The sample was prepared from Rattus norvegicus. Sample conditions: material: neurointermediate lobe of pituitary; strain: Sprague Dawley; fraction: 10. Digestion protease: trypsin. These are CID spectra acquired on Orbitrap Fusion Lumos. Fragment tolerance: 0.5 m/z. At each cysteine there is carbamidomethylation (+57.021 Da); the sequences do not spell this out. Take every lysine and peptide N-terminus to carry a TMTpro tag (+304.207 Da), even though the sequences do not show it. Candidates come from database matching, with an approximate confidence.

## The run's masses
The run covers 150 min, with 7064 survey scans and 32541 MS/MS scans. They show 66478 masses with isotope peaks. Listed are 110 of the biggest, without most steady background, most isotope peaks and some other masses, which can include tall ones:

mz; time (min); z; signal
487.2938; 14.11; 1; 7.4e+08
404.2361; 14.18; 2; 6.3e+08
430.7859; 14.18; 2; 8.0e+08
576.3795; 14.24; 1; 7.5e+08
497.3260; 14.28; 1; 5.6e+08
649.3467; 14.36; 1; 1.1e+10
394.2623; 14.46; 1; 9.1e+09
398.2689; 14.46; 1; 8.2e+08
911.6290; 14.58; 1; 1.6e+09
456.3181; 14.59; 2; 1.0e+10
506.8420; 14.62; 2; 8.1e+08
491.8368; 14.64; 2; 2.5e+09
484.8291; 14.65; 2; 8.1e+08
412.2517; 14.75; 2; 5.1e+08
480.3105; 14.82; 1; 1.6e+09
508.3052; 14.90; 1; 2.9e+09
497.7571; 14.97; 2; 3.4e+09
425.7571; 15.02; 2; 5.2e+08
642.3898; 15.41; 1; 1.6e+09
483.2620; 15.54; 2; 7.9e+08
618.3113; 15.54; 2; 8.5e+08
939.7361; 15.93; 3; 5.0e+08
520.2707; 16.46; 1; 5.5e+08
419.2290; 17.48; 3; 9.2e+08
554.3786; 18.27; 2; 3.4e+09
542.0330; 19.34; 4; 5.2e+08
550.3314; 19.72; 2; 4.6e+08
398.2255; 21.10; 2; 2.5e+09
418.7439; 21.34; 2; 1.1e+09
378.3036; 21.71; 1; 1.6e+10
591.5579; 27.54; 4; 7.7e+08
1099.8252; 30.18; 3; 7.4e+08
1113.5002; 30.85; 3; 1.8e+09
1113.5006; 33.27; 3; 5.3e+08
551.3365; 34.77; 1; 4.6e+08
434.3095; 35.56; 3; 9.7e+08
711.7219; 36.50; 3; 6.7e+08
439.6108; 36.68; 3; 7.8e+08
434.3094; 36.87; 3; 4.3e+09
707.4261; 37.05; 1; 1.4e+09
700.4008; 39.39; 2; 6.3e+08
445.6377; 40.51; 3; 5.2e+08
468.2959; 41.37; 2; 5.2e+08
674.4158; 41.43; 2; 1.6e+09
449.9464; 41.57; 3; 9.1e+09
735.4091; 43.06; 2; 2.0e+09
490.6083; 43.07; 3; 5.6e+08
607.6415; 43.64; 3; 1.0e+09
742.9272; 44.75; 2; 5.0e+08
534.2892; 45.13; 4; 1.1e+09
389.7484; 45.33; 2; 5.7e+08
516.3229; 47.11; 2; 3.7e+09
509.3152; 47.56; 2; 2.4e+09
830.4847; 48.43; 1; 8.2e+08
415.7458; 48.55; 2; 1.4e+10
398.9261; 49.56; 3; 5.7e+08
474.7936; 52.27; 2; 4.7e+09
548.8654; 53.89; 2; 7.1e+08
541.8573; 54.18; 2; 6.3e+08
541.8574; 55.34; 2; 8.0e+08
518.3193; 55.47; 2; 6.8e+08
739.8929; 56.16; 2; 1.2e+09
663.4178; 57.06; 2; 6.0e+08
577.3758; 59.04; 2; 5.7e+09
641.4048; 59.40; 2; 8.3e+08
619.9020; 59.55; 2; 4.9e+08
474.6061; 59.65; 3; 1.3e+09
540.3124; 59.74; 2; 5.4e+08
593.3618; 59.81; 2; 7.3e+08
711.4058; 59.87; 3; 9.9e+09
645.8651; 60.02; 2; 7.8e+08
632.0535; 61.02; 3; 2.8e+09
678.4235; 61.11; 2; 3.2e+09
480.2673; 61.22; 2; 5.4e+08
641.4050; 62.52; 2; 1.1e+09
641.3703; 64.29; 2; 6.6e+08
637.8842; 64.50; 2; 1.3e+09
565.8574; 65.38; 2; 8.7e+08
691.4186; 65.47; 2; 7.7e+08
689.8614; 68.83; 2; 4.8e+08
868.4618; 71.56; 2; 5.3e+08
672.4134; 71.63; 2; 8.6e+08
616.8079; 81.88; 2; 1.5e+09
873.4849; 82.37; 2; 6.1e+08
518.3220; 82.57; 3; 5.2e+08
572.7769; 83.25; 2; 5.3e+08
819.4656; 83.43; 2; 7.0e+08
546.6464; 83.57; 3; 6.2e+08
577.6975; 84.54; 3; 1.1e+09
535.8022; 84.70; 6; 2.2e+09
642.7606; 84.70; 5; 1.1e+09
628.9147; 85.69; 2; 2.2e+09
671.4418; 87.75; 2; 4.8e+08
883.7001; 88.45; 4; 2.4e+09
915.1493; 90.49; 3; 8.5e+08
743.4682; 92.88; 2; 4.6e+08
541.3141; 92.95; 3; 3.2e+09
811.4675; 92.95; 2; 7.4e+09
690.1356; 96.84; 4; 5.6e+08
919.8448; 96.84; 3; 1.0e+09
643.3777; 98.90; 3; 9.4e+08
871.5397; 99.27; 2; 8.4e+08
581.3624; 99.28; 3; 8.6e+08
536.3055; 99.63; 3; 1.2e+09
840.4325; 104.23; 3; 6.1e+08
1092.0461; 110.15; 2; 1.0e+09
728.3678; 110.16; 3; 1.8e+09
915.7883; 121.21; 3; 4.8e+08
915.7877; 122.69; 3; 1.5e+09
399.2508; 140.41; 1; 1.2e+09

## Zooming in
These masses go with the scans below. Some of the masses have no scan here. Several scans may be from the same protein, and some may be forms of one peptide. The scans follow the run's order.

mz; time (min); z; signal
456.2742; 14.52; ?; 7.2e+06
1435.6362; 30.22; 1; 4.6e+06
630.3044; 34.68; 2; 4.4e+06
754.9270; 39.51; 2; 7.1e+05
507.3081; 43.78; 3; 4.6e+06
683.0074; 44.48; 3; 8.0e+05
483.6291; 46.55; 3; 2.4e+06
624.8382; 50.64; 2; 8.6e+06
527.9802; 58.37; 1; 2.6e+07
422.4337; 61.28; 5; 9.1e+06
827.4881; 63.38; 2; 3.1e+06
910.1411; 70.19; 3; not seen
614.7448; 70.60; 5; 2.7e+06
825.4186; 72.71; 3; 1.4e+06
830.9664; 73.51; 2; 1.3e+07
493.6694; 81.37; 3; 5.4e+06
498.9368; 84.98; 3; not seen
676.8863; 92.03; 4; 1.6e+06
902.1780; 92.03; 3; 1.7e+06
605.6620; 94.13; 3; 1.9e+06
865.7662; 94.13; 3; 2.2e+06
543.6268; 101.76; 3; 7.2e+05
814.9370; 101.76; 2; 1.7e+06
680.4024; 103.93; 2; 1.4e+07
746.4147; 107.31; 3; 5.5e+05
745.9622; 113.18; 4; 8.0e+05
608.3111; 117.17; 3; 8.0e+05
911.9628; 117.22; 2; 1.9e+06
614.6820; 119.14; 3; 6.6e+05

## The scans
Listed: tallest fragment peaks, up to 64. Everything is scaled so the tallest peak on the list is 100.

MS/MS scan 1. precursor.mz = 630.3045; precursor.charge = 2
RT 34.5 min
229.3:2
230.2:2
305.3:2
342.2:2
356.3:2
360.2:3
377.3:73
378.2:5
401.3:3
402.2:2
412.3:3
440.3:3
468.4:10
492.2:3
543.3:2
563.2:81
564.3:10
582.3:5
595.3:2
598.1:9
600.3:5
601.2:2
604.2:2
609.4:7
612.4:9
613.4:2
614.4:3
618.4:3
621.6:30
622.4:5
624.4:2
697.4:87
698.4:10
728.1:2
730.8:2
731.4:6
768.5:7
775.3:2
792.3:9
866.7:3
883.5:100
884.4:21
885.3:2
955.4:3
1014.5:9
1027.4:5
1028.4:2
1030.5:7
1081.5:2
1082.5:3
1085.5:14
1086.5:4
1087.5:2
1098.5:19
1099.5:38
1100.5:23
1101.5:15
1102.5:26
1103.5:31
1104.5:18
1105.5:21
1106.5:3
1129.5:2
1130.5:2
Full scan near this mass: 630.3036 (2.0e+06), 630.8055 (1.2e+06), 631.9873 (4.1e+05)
Assigned peaks: 377.3 y3; 492.2 y4; 563.2 y5; 792.3 y7; 468.4 b1; 582.3 b2; 697.4 b3; 768.5 b4; 883.5 b5; 1014.5 b6; 1085.5 b7; 360.2 y3-NH3; 775.3 y7-NH3; 440.3 a1; 621.6 prec-H2O^2+; 378.2 y3 isotope; 698.4 b3 isotope; 884.4 b5 isotope; 1086.5 b7 isotope
Proposed sequence: YNDADMAR
Match confidence: secure, 99%

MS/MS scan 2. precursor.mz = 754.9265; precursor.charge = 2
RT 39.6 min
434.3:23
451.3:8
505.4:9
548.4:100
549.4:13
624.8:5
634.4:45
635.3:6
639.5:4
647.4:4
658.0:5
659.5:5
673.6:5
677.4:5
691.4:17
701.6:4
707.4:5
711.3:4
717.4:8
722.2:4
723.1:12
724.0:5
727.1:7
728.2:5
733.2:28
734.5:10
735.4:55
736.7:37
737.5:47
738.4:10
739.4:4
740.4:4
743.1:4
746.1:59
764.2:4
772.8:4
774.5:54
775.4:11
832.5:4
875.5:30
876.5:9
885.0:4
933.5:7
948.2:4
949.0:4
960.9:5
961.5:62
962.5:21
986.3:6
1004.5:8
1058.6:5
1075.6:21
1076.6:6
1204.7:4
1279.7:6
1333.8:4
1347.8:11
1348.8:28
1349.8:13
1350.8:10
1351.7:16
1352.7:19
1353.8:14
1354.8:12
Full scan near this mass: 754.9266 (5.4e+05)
Assigned peaks: 451.3 y1; 548.4 y2; 677.4 y3; 774.5 y4; 875.5 y5; 1004.5 y6; 1075.6 y7; 434.3 b1; 505.4 b2; 634.4 b3; 735.4 b4; 832.5 b5; 961.5 b6; 659.5 y3-H2O; 717.4 b4-H2O; 707.4 a4; 933.5 a6; 746.1 prec-H2O^2+; 549.4 y2 isotope; 635.3 b3 isotope; 775.4 y4 isotope; 876.5 y5 isotope; 962.5 b6 isotope; 1076.6 y7 isotope
Proposed sequence: EAETPEPK
Match confidence: secure, 99%

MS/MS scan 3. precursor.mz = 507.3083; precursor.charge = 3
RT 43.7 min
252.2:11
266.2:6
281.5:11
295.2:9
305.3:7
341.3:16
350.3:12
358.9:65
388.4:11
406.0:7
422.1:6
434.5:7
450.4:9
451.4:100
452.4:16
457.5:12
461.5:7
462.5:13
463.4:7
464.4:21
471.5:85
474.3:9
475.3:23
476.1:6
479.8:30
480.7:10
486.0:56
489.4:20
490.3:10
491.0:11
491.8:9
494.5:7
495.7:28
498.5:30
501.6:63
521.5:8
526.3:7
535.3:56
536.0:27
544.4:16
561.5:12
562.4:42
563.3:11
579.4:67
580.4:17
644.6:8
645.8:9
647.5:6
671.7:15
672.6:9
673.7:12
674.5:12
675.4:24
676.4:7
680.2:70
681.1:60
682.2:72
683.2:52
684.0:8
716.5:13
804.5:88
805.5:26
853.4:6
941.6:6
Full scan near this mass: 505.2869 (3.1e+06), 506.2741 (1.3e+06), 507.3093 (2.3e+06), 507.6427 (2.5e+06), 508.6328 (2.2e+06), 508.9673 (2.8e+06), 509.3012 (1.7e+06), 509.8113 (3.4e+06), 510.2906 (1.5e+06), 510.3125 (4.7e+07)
Assigned peaks: 451.4 y1; 579.4 y2; 716.5 y3; 358.9 y3^2+; 479.8 y5^2+; 475.3 b2; 562.4 b3; 675.4 b4; 804.5 b5; 941.6 b6; 471.5 b6^2+; 535.3 b7^2+; 544.4 b3-H2O; 462.5 b6-H2O^2+; 526.3 b7-H2O^2+; 501.6 prec-H2O^3+; 452.4 y1 isotope; 476.1 b2 isotope; 563.3 b3 isotope; 580.4 y2 isotope; 676.4 b4 isotope; 805.5 b5 isotope
Proposed sequence: GLSLEHQK
Match confidence: secure, 99%

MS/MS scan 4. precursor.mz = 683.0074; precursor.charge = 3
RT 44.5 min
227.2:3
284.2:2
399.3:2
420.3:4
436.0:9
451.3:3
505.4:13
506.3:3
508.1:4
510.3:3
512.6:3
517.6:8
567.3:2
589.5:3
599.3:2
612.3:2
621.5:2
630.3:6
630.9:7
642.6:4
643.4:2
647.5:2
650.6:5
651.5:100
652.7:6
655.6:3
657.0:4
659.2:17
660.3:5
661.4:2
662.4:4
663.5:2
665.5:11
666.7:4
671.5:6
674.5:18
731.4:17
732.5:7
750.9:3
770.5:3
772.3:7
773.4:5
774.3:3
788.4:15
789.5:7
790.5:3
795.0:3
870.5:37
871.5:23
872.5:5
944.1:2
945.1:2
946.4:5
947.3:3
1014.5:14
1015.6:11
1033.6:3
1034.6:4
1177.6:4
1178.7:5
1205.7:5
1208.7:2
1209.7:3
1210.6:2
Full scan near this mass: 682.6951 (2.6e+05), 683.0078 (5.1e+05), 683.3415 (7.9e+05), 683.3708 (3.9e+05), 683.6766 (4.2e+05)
Assigned peaks: 399.3 y3; 599.3 y5; 870.5 y8; 436.0 y8^2+; 1033.6 y9; 517.6 y9^2+; 630.3 y11^2+; 659.2 y12^2+; 505.4 b2; 731.4 b4; 788.4 b5; 1014.5 b7; 1177.6 b8; 770.5 b5-H2O; 506.3 b2 isotope; 732.5 b4 isotope; 789.5 b5 isotope; 871.5 y8 isotope; 1015.6 b7 isotope
Proposed sequence: AEPEGPEYPSSSISHR
Match confidence: secure, 99%

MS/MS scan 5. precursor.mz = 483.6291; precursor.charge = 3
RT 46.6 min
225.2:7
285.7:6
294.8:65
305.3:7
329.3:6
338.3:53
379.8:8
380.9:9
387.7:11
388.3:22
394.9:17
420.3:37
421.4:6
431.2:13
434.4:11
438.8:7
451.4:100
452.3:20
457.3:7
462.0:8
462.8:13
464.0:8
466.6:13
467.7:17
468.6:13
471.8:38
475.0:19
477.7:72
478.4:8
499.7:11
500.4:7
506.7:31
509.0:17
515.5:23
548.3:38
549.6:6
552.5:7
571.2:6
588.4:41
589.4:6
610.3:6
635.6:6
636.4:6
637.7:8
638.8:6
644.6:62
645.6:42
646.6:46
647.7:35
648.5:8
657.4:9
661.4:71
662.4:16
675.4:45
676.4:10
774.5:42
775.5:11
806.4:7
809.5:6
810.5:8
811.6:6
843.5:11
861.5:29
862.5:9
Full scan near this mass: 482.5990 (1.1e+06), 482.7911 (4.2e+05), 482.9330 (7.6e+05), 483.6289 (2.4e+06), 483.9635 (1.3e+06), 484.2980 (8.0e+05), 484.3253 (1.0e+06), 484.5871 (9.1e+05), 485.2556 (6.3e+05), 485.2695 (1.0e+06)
Assigned peaks: 451.4 y1; 588.4 y2; 294.8 y2^2+; 675.4 y3; 394.9 y4^2+; 515.5 y6^2+; 420.3 b1; 548.3 b2; 661.4 b3; 774.5 b4; 387.7 b4^2+; 861.5 b5; 431.2 b5^2+; 499.7 b6^2+; 434.4 y1-NH3; 657.4 y3-H2O; 843.5 b5-H2O; 477.7 prec-H2O^3+; 421.4 b1 isotope; 452.3 y1 isotope; 589.4 y2 isotope; 662.4 b3 isotope; 676.4 y3 isotope; 775.5 b4 isotope; 862.5 b5 isotope
Proposed sequence: DQLLSHK
Match confidence: secure, 99%

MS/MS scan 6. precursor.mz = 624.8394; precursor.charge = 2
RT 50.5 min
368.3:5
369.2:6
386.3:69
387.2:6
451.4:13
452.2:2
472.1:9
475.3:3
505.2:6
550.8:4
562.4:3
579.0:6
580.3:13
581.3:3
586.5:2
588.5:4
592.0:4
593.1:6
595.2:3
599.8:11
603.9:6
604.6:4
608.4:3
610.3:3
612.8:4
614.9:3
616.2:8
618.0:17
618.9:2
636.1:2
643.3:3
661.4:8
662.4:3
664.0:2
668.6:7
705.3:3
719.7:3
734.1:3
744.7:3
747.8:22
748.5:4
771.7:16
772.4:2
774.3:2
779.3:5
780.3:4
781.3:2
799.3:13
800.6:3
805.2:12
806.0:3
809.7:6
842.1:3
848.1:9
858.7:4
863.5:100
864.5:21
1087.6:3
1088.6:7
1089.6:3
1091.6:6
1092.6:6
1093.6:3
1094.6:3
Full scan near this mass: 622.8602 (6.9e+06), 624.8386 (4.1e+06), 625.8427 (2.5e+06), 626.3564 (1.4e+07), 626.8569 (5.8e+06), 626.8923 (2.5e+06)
Assigned peaks: 386.3 y3; 661.4 y5; 774.3 y6; 475.3 b2; 588.5 b3; 748.5 b4; 863.5 b5; 368.3 y3-H2O; 369.2 y3-NH3; 643.3 y5-H2O; 616.2 prec-H2O^2+; 387.2 y3 isotope; 662.4 y5 isotope; 864.5 b5 isotope
Proposed sequence: GLLCDPNR
Match confidence: probable, 90%

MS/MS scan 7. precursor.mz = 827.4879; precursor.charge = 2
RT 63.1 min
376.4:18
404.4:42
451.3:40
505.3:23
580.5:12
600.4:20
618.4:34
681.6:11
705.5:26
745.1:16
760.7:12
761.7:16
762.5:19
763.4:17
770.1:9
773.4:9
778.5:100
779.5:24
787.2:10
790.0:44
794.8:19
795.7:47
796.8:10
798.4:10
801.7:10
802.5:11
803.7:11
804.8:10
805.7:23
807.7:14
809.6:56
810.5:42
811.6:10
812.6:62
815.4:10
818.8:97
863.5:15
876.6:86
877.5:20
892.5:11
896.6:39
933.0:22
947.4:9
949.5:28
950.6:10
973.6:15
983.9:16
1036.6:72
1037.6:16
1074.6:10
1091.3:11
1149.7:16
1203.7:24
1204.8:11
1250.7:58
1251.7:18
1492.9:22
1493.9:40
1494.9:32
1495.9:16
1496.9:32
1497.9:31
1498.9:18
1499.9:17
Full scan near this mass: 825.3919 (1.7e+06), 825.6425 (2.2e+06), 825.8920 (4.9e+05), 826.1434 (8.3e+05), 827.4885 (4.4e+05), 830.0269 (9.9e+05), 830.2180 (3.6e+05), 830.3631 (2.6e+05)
Assigned peaks: 451.3 y1; 580.5 y2; 681.6 y3; 778.5 y4; 892.5 y5; 949.5 y6; 1036.6 y7; 1149.7 y8; 1250.7 y9; 404.4 b1; 505.3 b2; 618.4 b3; 705.5 b4; 762.5 b5; 876.6 b6; 973.6 b7; 1074.6 b8; 1203.7 b9; 600.4 b3-H2O; 376.4 a1; 818.8 prec-H2O^2+; 779.5 y4 isotope; 877.5 b6 isotope; 950.6 y6 isotope; 1037.6 y7 isotope; 1204.8 b9 isotope; 1251.7 y9 isotope
Proposed sequence: VTISGNPTEK
Match confidence: secure, 99%

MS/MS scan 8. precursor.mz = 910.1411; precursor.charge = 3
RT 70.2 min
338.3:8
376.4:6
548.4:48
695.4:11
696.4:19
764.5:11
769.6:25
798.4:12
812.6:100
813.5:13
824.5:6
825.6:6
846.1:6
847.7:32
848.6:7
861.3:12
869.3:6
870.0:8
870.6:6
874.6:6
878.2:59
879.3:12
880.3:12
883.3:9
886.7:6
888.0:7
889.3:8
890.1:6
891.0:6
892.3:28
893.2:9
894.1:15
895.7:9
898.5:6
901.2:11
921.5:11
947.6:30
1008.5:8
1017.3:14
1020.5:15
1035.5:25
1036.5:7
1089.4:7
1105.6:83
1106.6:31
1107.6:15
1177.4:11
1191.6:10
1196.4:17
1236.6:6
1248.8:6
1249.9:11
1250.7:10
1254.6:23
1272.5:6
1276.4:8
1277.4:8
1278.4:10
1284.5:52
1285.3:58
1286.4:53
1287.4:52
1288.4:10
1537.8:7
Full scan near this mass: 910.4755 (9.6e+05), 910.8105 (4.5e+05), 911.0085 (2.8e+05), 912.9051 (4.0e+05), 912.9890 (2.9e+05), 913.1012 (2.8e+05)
Assigned peaks: 338.3 y2; 824.5 y6; 921.5 y7; 1105.6 y9; 1537.8 y10; 769.6 y10^2+; 847.7 y12^2+; 1177.4 y17^2+; 376.4 b1; 1035.5 b6; 1191.6 b8; 812.6 b9^2+; 861.3 b10^2+; 1196.4 b16^2+; 895.7 b11-H2O^2+; 696.4 y5 or b3; 1017.3 y15^2+ or b13^2+; 1036.5 b6 isotope; 1106.6 y9 isotope
Proposed sequence: ACCPLEGVKPSPQQTEYR
Match confidence: secure, 99%

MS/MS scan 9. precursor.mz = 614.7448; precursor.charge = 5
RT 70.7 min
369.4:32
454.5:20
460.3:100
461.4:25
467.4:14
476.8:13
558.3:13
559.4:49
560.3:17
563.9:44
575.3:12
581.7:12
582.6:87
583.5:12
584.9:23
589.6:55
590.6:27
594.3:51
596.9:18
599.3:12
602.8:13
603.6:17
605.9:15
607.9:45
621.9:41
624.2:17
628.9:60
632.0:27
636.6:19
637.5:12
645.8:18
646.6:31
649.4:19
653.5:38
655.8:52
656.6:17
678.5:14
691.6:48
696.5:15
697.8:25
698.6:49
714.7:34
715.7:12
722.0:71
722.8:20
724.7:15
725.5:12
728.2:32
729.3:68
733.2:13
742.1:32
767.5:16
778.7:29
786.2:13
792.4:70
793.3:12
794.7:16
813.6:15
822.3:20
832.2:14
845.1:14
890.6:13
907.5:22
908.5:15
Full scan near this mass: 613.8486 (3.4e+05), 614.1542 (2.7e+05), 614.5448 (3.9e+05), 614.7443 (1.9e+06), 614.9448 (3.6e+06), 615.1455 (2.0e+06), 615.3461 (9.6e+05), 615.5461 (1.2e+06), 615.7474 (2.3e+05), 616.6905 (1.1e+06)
Assigned peaks: 460.3 y4; 559.4 y5; 696.5 y6; 907.5 y8; 589.6 y11^2+; 714.7 y13^2+; 794.7 y14^2+; 845.1 y15^2+; 563.9 y15^3+; 369.4 b1^2+; 467.4 b3^2+; 582.6 b5^2+; 691.6 b7^2+; 742.1 b8^2+; 722.0 b14^3+; 678.5 y6-H2O; 890.6 b10^2+ or y8-NH3; 461.4 y4 isotope; 560.3 y5 isotope; 908.5 y8 isotope
Proposed sequence: KPVTEFATCHLAQAPNHVVVSR
Match confidence: secure, 99%

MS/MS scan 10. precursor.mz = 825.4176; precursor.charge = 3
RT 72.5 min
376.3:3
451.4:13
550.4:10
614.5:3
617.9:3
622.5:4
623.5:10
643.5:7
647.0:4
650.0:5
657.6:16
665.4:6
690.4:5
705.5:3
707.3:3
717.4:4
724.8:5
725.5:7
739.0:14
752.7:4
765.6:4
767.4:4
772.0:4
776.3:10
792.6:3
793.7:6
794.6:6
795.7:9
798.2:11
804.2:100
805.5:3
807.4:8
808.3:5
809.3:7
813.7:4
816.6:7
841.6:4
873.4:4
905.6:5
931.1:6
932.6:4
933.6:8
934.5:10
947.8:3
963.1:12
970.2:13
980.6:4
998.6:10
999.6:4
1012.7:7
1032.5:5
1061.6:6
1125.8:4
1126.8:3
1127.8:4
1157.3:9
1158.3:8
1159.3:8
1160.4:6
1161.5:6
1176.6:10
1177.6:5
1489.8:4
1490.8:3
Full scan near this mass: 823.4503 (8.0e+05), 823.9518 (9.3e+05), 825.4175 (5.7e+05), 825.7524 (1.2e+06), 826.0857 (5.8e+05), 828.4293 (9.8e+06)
Assigned peaks: 451.4 y1; 550.4 y2; 665.4 y3; 998.6 y6; 650.0 y8^2+; 707.3 y9^2+; 772.0 y10^2+; 376.3 b1; 690.4 b4; 932.6 b6; 1061.6 b7; 1176.6 b8; 657.6 b9^2+; 739.0 b10^2+; 767.4 b11^2+; 905.6 b13^2+; 963.1 b14^2+; 1012.7 b15^2+; 980.6 y6-H2O; 999.6 y6 isotope; 1177.6 b8 isotope
Proposed sequence: AQSVLEEDHYGM(ox)EDVK
Match confidence: secure, 99%

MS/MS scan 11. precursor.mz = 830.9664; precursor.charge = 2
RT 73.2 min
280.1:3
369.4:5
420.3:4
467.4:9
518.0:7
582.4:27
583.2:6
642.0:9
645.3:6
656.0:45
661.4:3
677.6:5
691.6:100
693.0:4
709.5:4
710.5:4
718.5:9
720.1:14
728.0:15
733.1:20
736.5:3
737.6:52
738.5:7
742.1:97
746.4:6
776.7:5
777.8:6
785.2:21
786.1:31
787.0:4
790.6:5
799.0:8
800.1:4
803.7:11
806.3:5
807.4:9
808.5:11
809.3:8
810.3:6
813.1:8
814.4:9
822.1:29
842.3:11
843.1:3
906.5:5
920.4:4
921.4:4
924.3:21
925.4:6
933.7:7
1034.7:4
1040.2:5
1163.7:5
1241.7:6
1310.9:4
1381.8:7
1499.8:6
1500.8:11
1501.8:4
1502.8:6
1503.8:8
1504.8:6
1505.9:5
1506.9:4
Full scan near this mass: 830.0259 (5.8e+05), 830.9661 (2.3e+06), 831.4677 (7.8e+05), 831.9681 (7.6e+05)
Compared with scan 9, the neutral mass is about 1408.77 Da lighter. Shared peaks include scan 9's b5^2+, b7^2+ and b8^2+.
Assigned peaks: 280.1 y2; 728.0 y6; 924.3 y8; 737.6 b1; 933.7 b3; 1034.7 b4; 1163.7 b5; 582.4 b5^2+; 1310.9 b6; 656.0 b6^2+; 1381.8 b7; 691.6 b7^2+; 742.1 b8^2+; 709.5 a1; 822.1 prec-H2O^2+; 738.5 b1 isotope; 925.4 y8 isotope
Proposed sequence: KPVTEFATC
Match confidence: secure, 99%

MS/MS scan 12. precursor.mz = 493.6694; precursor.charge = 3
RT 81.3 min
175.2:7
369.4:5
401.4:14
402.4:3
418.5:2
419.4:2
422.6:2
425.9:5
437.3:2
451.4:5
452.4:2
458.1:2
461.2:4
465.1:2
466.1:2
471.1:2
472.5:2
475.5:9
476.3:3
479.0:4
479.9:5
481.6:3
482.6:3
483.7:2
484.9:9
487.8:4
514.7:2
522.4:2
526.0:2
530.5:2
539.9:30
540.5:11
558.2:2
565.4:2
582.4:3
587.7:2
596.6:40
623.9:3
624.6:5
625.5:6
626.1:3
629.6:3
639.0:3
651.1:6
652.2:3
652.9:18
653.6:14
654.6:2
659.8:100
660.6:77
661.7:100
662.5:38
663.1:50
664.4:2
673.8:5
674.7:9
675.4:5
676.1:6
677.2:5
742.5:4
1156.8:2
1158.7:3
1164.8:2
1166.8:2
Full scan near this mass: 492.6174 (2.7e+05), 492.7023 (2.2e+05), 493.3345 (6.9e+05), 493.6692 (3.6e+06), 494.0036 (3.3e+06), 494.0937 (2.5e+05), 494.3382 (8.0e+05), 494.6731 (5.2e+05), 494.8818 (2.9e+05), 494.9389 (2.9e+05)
Assigned peaks: 175.2 y1; 401.4 y3; 530.5 y4; 629.6 y5; 742.5 y6; 369.4 b1^2+; 425.9 b2^2+; 475.5 b3^2+; 539.9 b4^2+; 596.6 b5^2+; 652.9 b6^2+; 487.8 prec-H2O^3+; 402.4 y3 isotope
Proposed sequence: KLVELLR
Match confidence: probable, 85%
Next best: KLVEILR - outside chance, 5%; KLVELIR - outside chance, 5%

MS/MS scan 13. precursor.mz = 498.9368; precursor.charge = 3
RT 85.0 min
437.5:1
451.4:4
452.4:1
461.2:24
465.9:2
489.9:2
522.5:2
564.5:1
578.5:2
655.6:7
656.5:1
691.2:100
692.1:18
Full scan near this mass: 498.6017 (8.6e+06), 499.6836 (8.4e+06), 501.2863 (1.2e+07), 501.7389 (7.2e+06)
Assigned peaks: 451.4 y1; 522.5 y7^2+; 465.9 b5^2+
Proposed sequence: M(ox)FEAMGGK
Match confidence: favoured, 65%
Next best: MFEAM(ox)GGK - outside chance, 25%

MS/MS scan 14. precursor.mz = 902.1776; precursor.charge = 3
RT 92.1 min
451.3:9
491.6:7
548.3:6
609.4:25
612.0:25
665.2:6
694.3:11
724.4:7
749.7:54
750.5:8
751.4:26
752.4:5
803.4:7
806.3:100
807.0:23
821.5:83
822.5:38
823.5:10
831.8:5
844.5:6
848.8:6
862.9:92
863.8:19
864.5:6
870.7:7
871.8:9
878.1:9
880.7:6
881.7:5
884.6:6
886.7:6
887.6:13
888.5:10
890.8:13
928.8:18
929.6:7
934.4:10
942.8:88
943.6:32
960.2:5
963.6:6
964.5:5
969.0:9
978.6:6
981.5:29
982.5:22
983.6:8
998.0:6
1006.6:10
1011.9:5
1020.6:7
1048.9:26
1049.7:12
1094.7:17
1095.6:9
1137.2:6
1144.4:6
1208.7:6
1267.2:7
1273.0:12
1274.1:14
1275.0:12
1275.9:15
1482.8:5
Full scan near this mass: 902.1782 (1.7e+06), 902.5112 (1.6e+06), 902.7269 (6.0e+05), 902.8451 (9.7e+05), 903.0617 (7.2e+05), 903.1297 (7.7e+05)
Assigned peaks: 451.3 y1; 609.4 y3; 724.4 y4; 821.5 y5; 981.5 y6; 1094.7 y7; 1482.8 y10; 1144.4 y14^2+; 978.6 b3; 612.0 b5^2+; 749.7 b7^2+; 806.3 b8^2+; 862.9 b9^2+; 942.8 b10^2+; 1048.9 b12^2+; 803.4 y5-H2O; 963.6 y6-H2O; 822.5 y5 isotope; 982.5 y6 isotope; 1095.6 y7 isotope
Proposed sequence: LKQEDFQLLCPDGTK
Match confidence: secure, 99%

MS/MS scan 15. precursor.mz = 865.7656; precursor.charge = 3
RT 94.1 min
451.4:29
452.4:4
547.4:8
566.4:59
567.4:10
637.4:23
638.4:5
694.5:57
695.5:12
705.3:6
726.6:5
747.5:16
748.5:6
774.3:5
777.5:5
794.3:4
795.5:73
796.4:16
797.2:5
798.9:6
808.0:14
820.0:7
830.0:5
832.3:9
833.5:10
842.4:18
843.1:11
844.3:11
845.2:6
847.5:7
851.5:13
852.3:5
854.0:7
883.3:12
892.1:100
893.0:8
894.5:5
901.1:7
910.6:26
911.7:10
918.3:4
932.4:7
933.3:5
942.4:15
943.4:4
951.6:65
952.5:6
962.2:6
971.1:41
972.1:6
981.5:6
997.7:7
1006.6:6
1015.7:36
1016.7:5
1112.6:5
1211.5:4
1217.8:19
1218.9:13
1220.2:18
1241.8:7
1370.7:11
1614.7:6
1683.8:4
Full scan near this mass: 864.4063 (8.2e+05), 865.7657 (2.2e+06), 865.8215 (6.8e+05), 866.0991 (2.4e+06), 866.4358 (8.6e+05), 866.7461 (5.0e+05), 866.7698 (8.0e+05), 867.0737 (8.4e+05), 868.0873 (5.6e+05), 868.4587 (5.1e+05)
Assigned peaks: 451.4 y1; 566.4 y2; 637.4 y3; 694.5 y4; 795.5 y5; 894.5 y6; 547.4 b2; 747.5 b4; 910.6 b5; 997.7 b6; 1112.6 b7; 1241.8 b8; 1370.7 b9; 1614.7 b11; 808.0 b11^2+; 851.5 b12^2+; 901.1 b13^2+; 951.6 b14^2+; 1015.7 b16^2+; 777.5 y5-H2O; 798.9 b11-H2O^2+; 1683.8 b12-H2O; 842.4 b12-H2O^2+; 892.1 b13-H2O^2+; 942.4 b14-H2O^2+; 971.1 b15-H2O^2+; 1006.6 b16-H2O^2+; 452.4 y1 isotope; 567.4 y2 isotope; 638.4 y3 isotope; 695.5 y4 isotope; 748.5 b4 isotope; 796.4 y5 isotope; 911.7 b5 isotope
Proposed sequence: LESLYSDEEDESVTGADK
Match confidence: secure, 99%

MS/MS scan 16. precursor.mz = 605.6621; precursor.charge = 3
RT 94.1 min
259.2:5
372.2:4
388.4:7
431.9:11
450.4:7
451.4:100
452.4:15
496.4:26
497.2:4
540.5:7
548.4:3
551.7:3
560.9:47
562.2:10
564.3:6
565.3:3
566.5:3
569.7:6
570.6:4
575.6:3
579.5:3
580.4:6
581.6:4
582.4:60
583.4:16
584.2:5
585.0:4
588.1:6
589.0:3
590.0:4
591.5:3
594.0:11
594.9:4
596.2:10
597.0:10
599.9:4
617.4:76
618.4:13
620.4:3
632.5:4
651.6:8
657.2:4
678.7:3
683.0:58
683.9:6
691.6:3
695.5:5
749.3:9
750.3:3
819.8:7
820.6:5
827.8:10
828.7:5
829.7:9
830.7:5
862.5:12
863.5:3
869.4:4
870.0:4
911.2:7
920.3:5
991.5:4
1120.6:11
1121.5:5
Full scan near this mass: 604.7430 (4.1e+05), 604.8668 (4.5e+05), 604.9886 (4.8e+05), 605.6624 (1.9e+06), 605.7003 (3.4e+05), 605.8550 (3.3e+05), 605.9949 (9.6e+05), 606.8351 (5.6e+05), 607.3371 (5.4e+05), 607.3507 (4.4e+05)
Assigned peaks: 451.4 y1; 582.4 y2; 695.5 y3; 691.6 y9^2+; 620.4 b3; 749.3 b4; 862.5 b5; 431.9 b5^2+; 991.5 b6; 496.4 b6^2+; 1120.6 b7; 560.9 b7^2+; 617.4 b8^2+; 683.0 b9^2+; 452.4 y1 isotope; 583.4 y2 isotope; 750.3 b4 isotope; 863.5 b5 isotope; 1121.5 b7 isotope
Proposed sequence: EGEELEELMK
Match confidence: secure, 99%

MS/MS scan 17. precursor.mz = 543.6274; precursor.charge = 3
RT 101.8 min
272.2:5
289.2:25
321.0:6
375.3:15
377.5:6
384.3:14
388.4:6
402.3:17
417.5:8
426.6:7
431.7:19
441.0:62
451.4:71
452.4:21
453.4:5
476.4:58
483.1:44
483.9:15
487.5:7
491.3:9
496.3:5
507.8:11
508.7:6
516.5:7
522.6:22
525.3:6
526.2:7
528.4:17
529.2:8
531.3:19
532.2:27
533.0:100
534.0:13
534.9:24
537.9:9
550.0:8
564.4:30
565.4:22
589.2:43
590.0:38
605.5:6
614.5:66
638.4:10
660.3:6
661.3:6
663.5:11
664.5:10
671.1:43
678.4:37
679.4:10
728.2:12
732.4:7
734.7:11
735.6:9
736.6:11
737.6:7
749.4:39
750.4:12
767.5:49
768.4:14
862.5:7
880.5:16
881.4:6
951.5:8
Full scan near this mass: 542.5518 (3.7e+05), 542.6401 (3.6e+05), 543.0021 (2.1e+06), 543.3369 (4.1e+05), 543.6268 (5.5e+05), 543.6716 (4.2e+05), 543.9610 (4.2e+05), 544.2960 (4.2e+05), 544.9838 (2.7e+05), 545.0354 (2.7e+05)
Assigned peaks: 289.2 y2; 402.3 y3; 531.3 y4; 678.4 y5; 749.4 y6; 375.3 y6^2+; 862.5 y7; 431.7 y7^2+; 496.3 y8^2+; 491.3 b2; 638.4 b3; 767.5 b4; 880.5 b5; 441.0 b5^2+; 951.5 b6; 476.4 b6^2+; 550.0 b7^2+; 614.5 b8^2+; 671.1 b9^2+; 728.2 b10^2+; 272.2 y2-NH3; 660.3 y5-H2O; 732.4 y6-NH3; 605.5 b8-H2O^2+; 384.3 y3-H2O or b4^2+; 537.9 prec-H2O^3+; 679.4 y5 isotope; 750.4 y6 isotope; 768.4 b4 isotope; 881.4 b5 isotope
Proposed sequence: SVFEIAM(ox)ELNR
Match confidence: secure, 99%

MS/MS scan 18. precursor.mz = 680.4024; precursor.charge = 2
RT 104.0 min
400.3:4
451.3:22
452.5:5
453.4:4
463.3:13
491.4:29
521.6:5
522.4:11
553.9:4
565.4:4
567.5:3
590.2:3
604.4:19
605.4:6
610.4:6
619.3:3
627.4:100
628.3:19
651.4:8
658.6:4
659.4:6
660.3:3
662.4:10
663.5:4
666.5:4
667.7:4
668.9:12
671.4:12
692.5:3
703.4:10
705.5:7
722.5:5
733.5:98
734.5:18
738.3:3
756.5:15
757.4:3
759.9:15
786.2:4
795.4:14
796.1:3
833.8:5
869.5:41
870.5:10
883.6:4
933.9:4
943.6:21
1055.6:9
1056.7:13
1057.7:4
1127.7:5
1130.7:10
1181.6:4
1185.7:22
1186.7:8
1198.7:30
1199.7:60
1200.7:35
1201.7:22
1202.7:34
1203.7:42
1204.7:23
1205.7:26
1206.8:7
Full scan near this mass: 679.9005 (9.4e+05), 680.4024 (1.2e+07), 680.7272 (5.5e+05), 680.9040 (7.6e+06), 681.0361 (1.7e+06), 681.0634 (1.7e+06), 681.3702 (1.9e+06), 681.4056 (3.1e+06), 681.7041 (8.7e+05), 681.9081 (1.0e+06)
Assigned peaks: 627.4 y5; 756.5 y6; 869.5 y7; 491.4 b1; 604.4 b2; 733.5 b3; 943.6 b5; 1056.7 b6; 1185.7 b7; 400.3 y3-NH3; 610.4 y5-NH3; 463.3 a1; 705.5 a3; 671.4 prec-H2O^2+; 605.4 b2 isotope; 628.3 y5 isotope; 734.5 b3 isotope; 757.4 y6 isotope; 870.5 y7 isotope; 1057.7 b6 isotope; 1186.7 b7 isotope
Proposed sequence: WLEPLLER
Match confidence: secure, 99%

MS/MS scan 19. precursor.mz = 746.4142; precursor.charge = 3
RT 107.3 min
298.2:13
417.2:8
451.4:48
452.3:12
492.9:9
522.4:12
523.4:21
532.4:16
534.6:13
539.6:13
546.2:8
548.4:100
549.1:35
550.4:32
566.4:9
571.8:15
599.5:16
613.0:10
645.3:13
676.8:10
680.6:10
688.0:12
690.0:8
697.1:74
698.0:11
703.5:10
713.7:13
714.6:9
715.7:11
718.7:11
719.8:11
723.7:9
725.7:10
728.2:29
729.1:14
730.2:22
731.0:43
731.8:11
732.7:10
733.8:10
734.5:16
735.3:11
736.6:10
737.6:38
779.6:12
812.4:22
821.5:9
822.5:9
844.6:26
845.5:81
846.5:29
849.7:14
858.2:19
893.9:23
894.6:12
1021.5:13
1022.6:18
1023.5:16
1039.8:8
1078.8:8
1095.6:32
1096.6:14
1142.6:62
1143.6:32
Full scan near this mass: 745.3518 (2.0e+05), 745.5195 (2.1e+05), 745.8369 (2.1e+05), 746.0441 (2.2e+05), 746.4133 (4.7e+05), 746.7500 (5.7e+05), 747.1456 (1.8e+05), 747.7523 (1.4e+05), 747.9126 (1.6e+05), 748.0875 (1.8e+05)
Assigned peaks: 451.4 y1; 550.4 y2; 812.4 y4; 1095.6 y6; 548.4 y6^2+; 613.0 y7^2+; 697.1 y9^2+; 858.2 y12^2+; 523.4 b2; 845.5 b5; 1142.6 b8; 571.8 b8^2+; 844.6 b12^2+; 532.4 y2-H2O; 893.9 b13^2+ or y13^2+; 846.5 b5 isotope; 1096.6 y6 isotope; 1143.6 b8 isotope
Proposed sequence: FAPPQPAEPWN(deam)FVK
Match confidence: probable, 90%

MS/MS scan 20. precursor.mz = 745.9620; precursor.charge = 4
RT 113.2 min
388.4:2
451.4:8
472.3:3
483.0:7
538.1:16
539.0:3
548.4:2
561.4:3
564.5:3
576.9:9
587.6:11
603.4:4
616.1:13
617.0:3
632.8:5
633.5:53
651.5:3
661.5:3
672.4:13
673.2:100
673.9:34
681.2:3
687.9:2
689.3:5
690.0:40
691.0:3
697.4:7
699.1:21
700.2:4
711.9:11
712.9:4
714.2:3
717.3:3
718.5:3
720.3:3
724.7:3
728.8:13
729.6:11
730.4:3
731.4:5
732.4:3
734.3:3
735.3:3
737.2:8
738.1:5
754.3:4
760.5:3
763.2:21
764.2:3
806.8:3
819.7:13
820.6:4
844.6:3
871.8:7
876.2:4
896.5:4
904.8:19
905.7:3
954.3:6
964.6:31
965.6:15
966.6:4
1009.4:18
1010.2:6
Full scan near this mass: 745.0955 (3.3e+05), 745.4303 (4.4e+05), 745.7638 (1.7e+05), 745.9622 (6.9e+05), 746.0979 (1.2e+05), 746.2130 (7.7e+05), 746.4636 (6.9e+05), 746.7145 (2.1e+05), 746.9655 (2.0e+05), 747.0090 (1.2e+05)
Assigned peaks: 451.4 y1; 564.5 y2; 651.5 y3; 964.6 y6; 699.1 y7^2+; 763.2 y8^2+; 819.7 y9^2+; 876.2 y10^2+; 904.8 y11^2+; 661.5 b4; 760.5 b5; 538.1 b8^2+; 587.6 b9^2+; 616.1 b10^2+; 672.4 b11^2+; 728.8 b12^2+; 1009.4 b14^2+; 633.5 y3-H2O or a4; 965.6 y6 isotope
Proposed sequence: SVLGVSNLVGILQKPESSLK
Match confidence: secure, 99%

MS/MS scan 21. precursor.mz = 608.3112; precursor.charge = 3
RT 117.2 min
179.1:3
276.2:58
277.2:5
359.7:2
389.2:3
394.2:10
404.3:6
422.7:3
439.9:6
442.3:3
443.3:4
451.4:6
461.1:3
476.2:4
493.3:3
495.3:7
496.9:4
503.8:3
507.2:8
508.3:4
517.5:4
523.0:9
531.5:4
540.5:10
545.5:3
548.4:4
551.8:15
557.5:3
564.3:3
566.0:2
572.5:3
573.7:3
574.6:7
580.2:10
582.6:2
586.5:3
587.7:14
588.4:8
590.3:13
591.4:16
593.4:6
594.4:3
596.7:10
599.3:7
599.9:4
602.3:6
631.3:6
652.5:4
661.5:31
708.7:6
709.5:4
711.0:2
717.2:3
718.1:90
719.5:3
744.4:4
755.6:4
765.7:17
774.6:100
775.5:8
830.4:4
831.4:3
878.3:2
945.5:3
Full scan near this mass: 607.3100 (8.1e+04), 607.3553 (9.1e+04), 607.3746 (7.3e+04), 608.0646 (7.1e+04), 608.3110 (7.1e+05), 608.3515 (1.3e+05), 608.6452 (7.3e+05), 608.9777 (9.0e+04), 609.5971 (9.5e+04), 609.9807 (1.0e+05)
Assigned peaks: 179.1 y1; 276.2 y2; 389.2 y3; 631.3 y5; 744.4 y6; 945.5 y9; 404.3 b1; 590.3 b2; 878.3 b4; 540.5 b7^2+; 596.7 b8^2+; 661.5 b9^2+; 718.1 b10^2+; 774.6 b11^2+; 587.7 b8-H2O^2+; 765.7 b11-H2O^2+
Proposed sequence: VWQCGGSLEIIPC
Match confidence: secure, 99%

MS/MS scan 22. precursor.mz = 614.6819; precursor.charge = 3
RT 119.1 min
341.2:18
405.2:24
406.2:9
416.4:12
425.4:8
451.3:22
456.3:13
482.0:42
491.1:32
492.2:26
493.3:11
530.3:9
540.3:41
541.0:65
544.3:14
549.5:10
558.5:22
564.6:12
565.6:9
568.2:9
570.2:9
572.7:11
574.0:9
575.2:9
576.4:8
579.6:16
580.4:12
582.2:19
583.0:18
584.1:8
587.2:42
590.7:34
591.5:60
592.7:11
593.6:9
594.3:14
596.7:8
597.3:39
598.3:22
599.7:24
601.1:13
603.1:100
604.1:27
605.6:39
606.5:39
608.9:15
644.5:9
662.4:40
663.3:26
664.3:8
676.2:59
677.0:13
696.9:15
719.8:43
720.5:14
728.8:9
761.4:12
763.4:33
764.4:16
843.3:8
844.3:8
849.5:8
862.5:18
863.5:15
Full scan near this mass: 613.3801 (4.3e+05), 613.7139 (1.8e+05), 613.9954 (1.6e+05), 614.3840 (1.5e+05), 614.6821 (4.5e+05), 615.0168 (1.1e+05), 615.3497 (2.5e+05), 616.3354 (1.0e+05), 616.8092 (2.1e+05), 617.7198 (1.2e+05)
Assigned peaks: 405.2 y3; 662.4 y6; 763.4 y7; 862.5 y8; 540.3 b7^2+; 590.7 b8^2+; 676.2 b10^2+; 719.8 b11^2+; 849.5 b5-H2O; 406.2 y3 isotope; 764.4 y7 isotope
Proposed sequence: NFLTSLVTGLSTER
Match confidence: secure, 99%

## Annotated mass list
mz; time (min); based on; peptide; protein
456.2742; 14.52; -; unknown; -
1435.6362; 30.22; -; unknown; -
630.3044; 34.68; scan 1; YNDADMAR; Mesd
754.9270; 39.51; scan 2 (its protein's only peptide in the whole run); EAETPEPK; Ccdc9b (rests on one peptide)
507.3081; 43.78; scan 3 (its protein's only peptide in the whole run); GLSLEHQK; Mtss2 (rests on one peptide)
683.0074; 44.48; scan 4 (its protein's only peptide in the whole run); AEPEGPEYPSSSISHR; Gga3 (rests on one peptide)
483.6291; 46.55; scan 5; DQLLSHK; Ltn1
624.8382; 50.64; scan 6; GLLCDPNR; a variant or close relative of Tf
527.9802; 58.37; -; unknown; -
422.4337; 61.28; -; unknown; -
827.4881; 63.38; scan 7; VTISGNPTEK; Mesd
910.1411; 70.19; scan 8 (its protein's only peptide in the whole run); ACCPLEGVKPSPQQTEYR; Trmt2a (rests on one peptide)
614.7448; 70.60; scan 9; KPVTEFATCHLAQAPNHVVVSR; Tf
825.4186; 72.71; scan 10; AQSVLEEDHYGM(ox)EDVK; Lonp1
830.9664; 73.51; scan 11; KPVTEFATC; Tf
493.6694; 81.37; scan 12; KLVELLR; Lonp1 (or a close relative)
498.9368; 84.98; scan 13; M(ox)FEAMGGK (site uncertain); Unc13a (or a close relative)
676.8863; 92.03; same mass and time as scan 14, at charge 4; LKQEDFQLLCPDGTK; Tf
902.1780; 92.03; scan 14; LKQEDFQLLCPDGTK; Tf
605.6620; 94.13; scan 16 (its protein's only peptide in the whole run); EGEELEELMK; Pls1 (rests on one peptide)
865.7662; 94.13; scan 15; LESLYSDEEDESVTGADK; Slc12a4
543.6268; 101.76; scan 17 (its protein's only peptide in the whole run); SVFEIAM(ox)ELNR; Dbt (rests on one peptide)
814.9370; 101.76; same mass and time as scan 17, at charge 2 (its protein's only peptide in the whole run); SVFEIAM(ox)ELNR; Dbt (rests on one peptide)
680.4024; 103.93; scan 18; WLEPLLER; Galnt2
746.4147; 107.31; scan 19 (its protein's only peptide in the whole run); FAPPQPAEPWN(deam)FVK; Ces1d (rests on one peptide)
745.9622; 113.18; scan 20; SVLGVSNLVGILQKPESSLK; Ltn1
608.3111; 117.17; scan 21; VWQCGGSLEIIPC; Galnt2
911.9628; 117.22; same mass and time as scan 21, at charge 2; VWQCGGSLEIIPC; Galnt2
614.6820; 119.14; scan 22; NFLTSLVTGLSTER; Ltn1

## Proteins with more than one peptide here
- Scans 1 and 7: 2 peptides of LRP chaperone MESD (Mesd, Q5U2R7). These scans cover residues 49-56 and 109-118 of its 224 residues.
- Scans 5, 20 and 22: 3 peptides of E3 ubiquitin-protein ligase listerin (Ltn1, F1M9Q3). These scans cover residues 415-428, 542-561 and 1388-1394 of its 1798 residues.
- Scans 6, 9, 11 and 14: 4 peptides of Serotransferrin (Tf, P12346) or of its close relatives.
- Scans 10 and 12: 2 peptides of Lon protease homolog, mitochondrial (Lonp1, Q924S5). These scans cover residues 136-142 and 473-488 of its 950 residues. 1 of the peptides could also come from a close relative.
- Scans 18 and 21: 2 peptides of Polypeptide N-acetylgalactosaminyltransferase (Galnt2, D3ZFD2). These scans cover residues 310-317 and 419-431 of its 648 residues.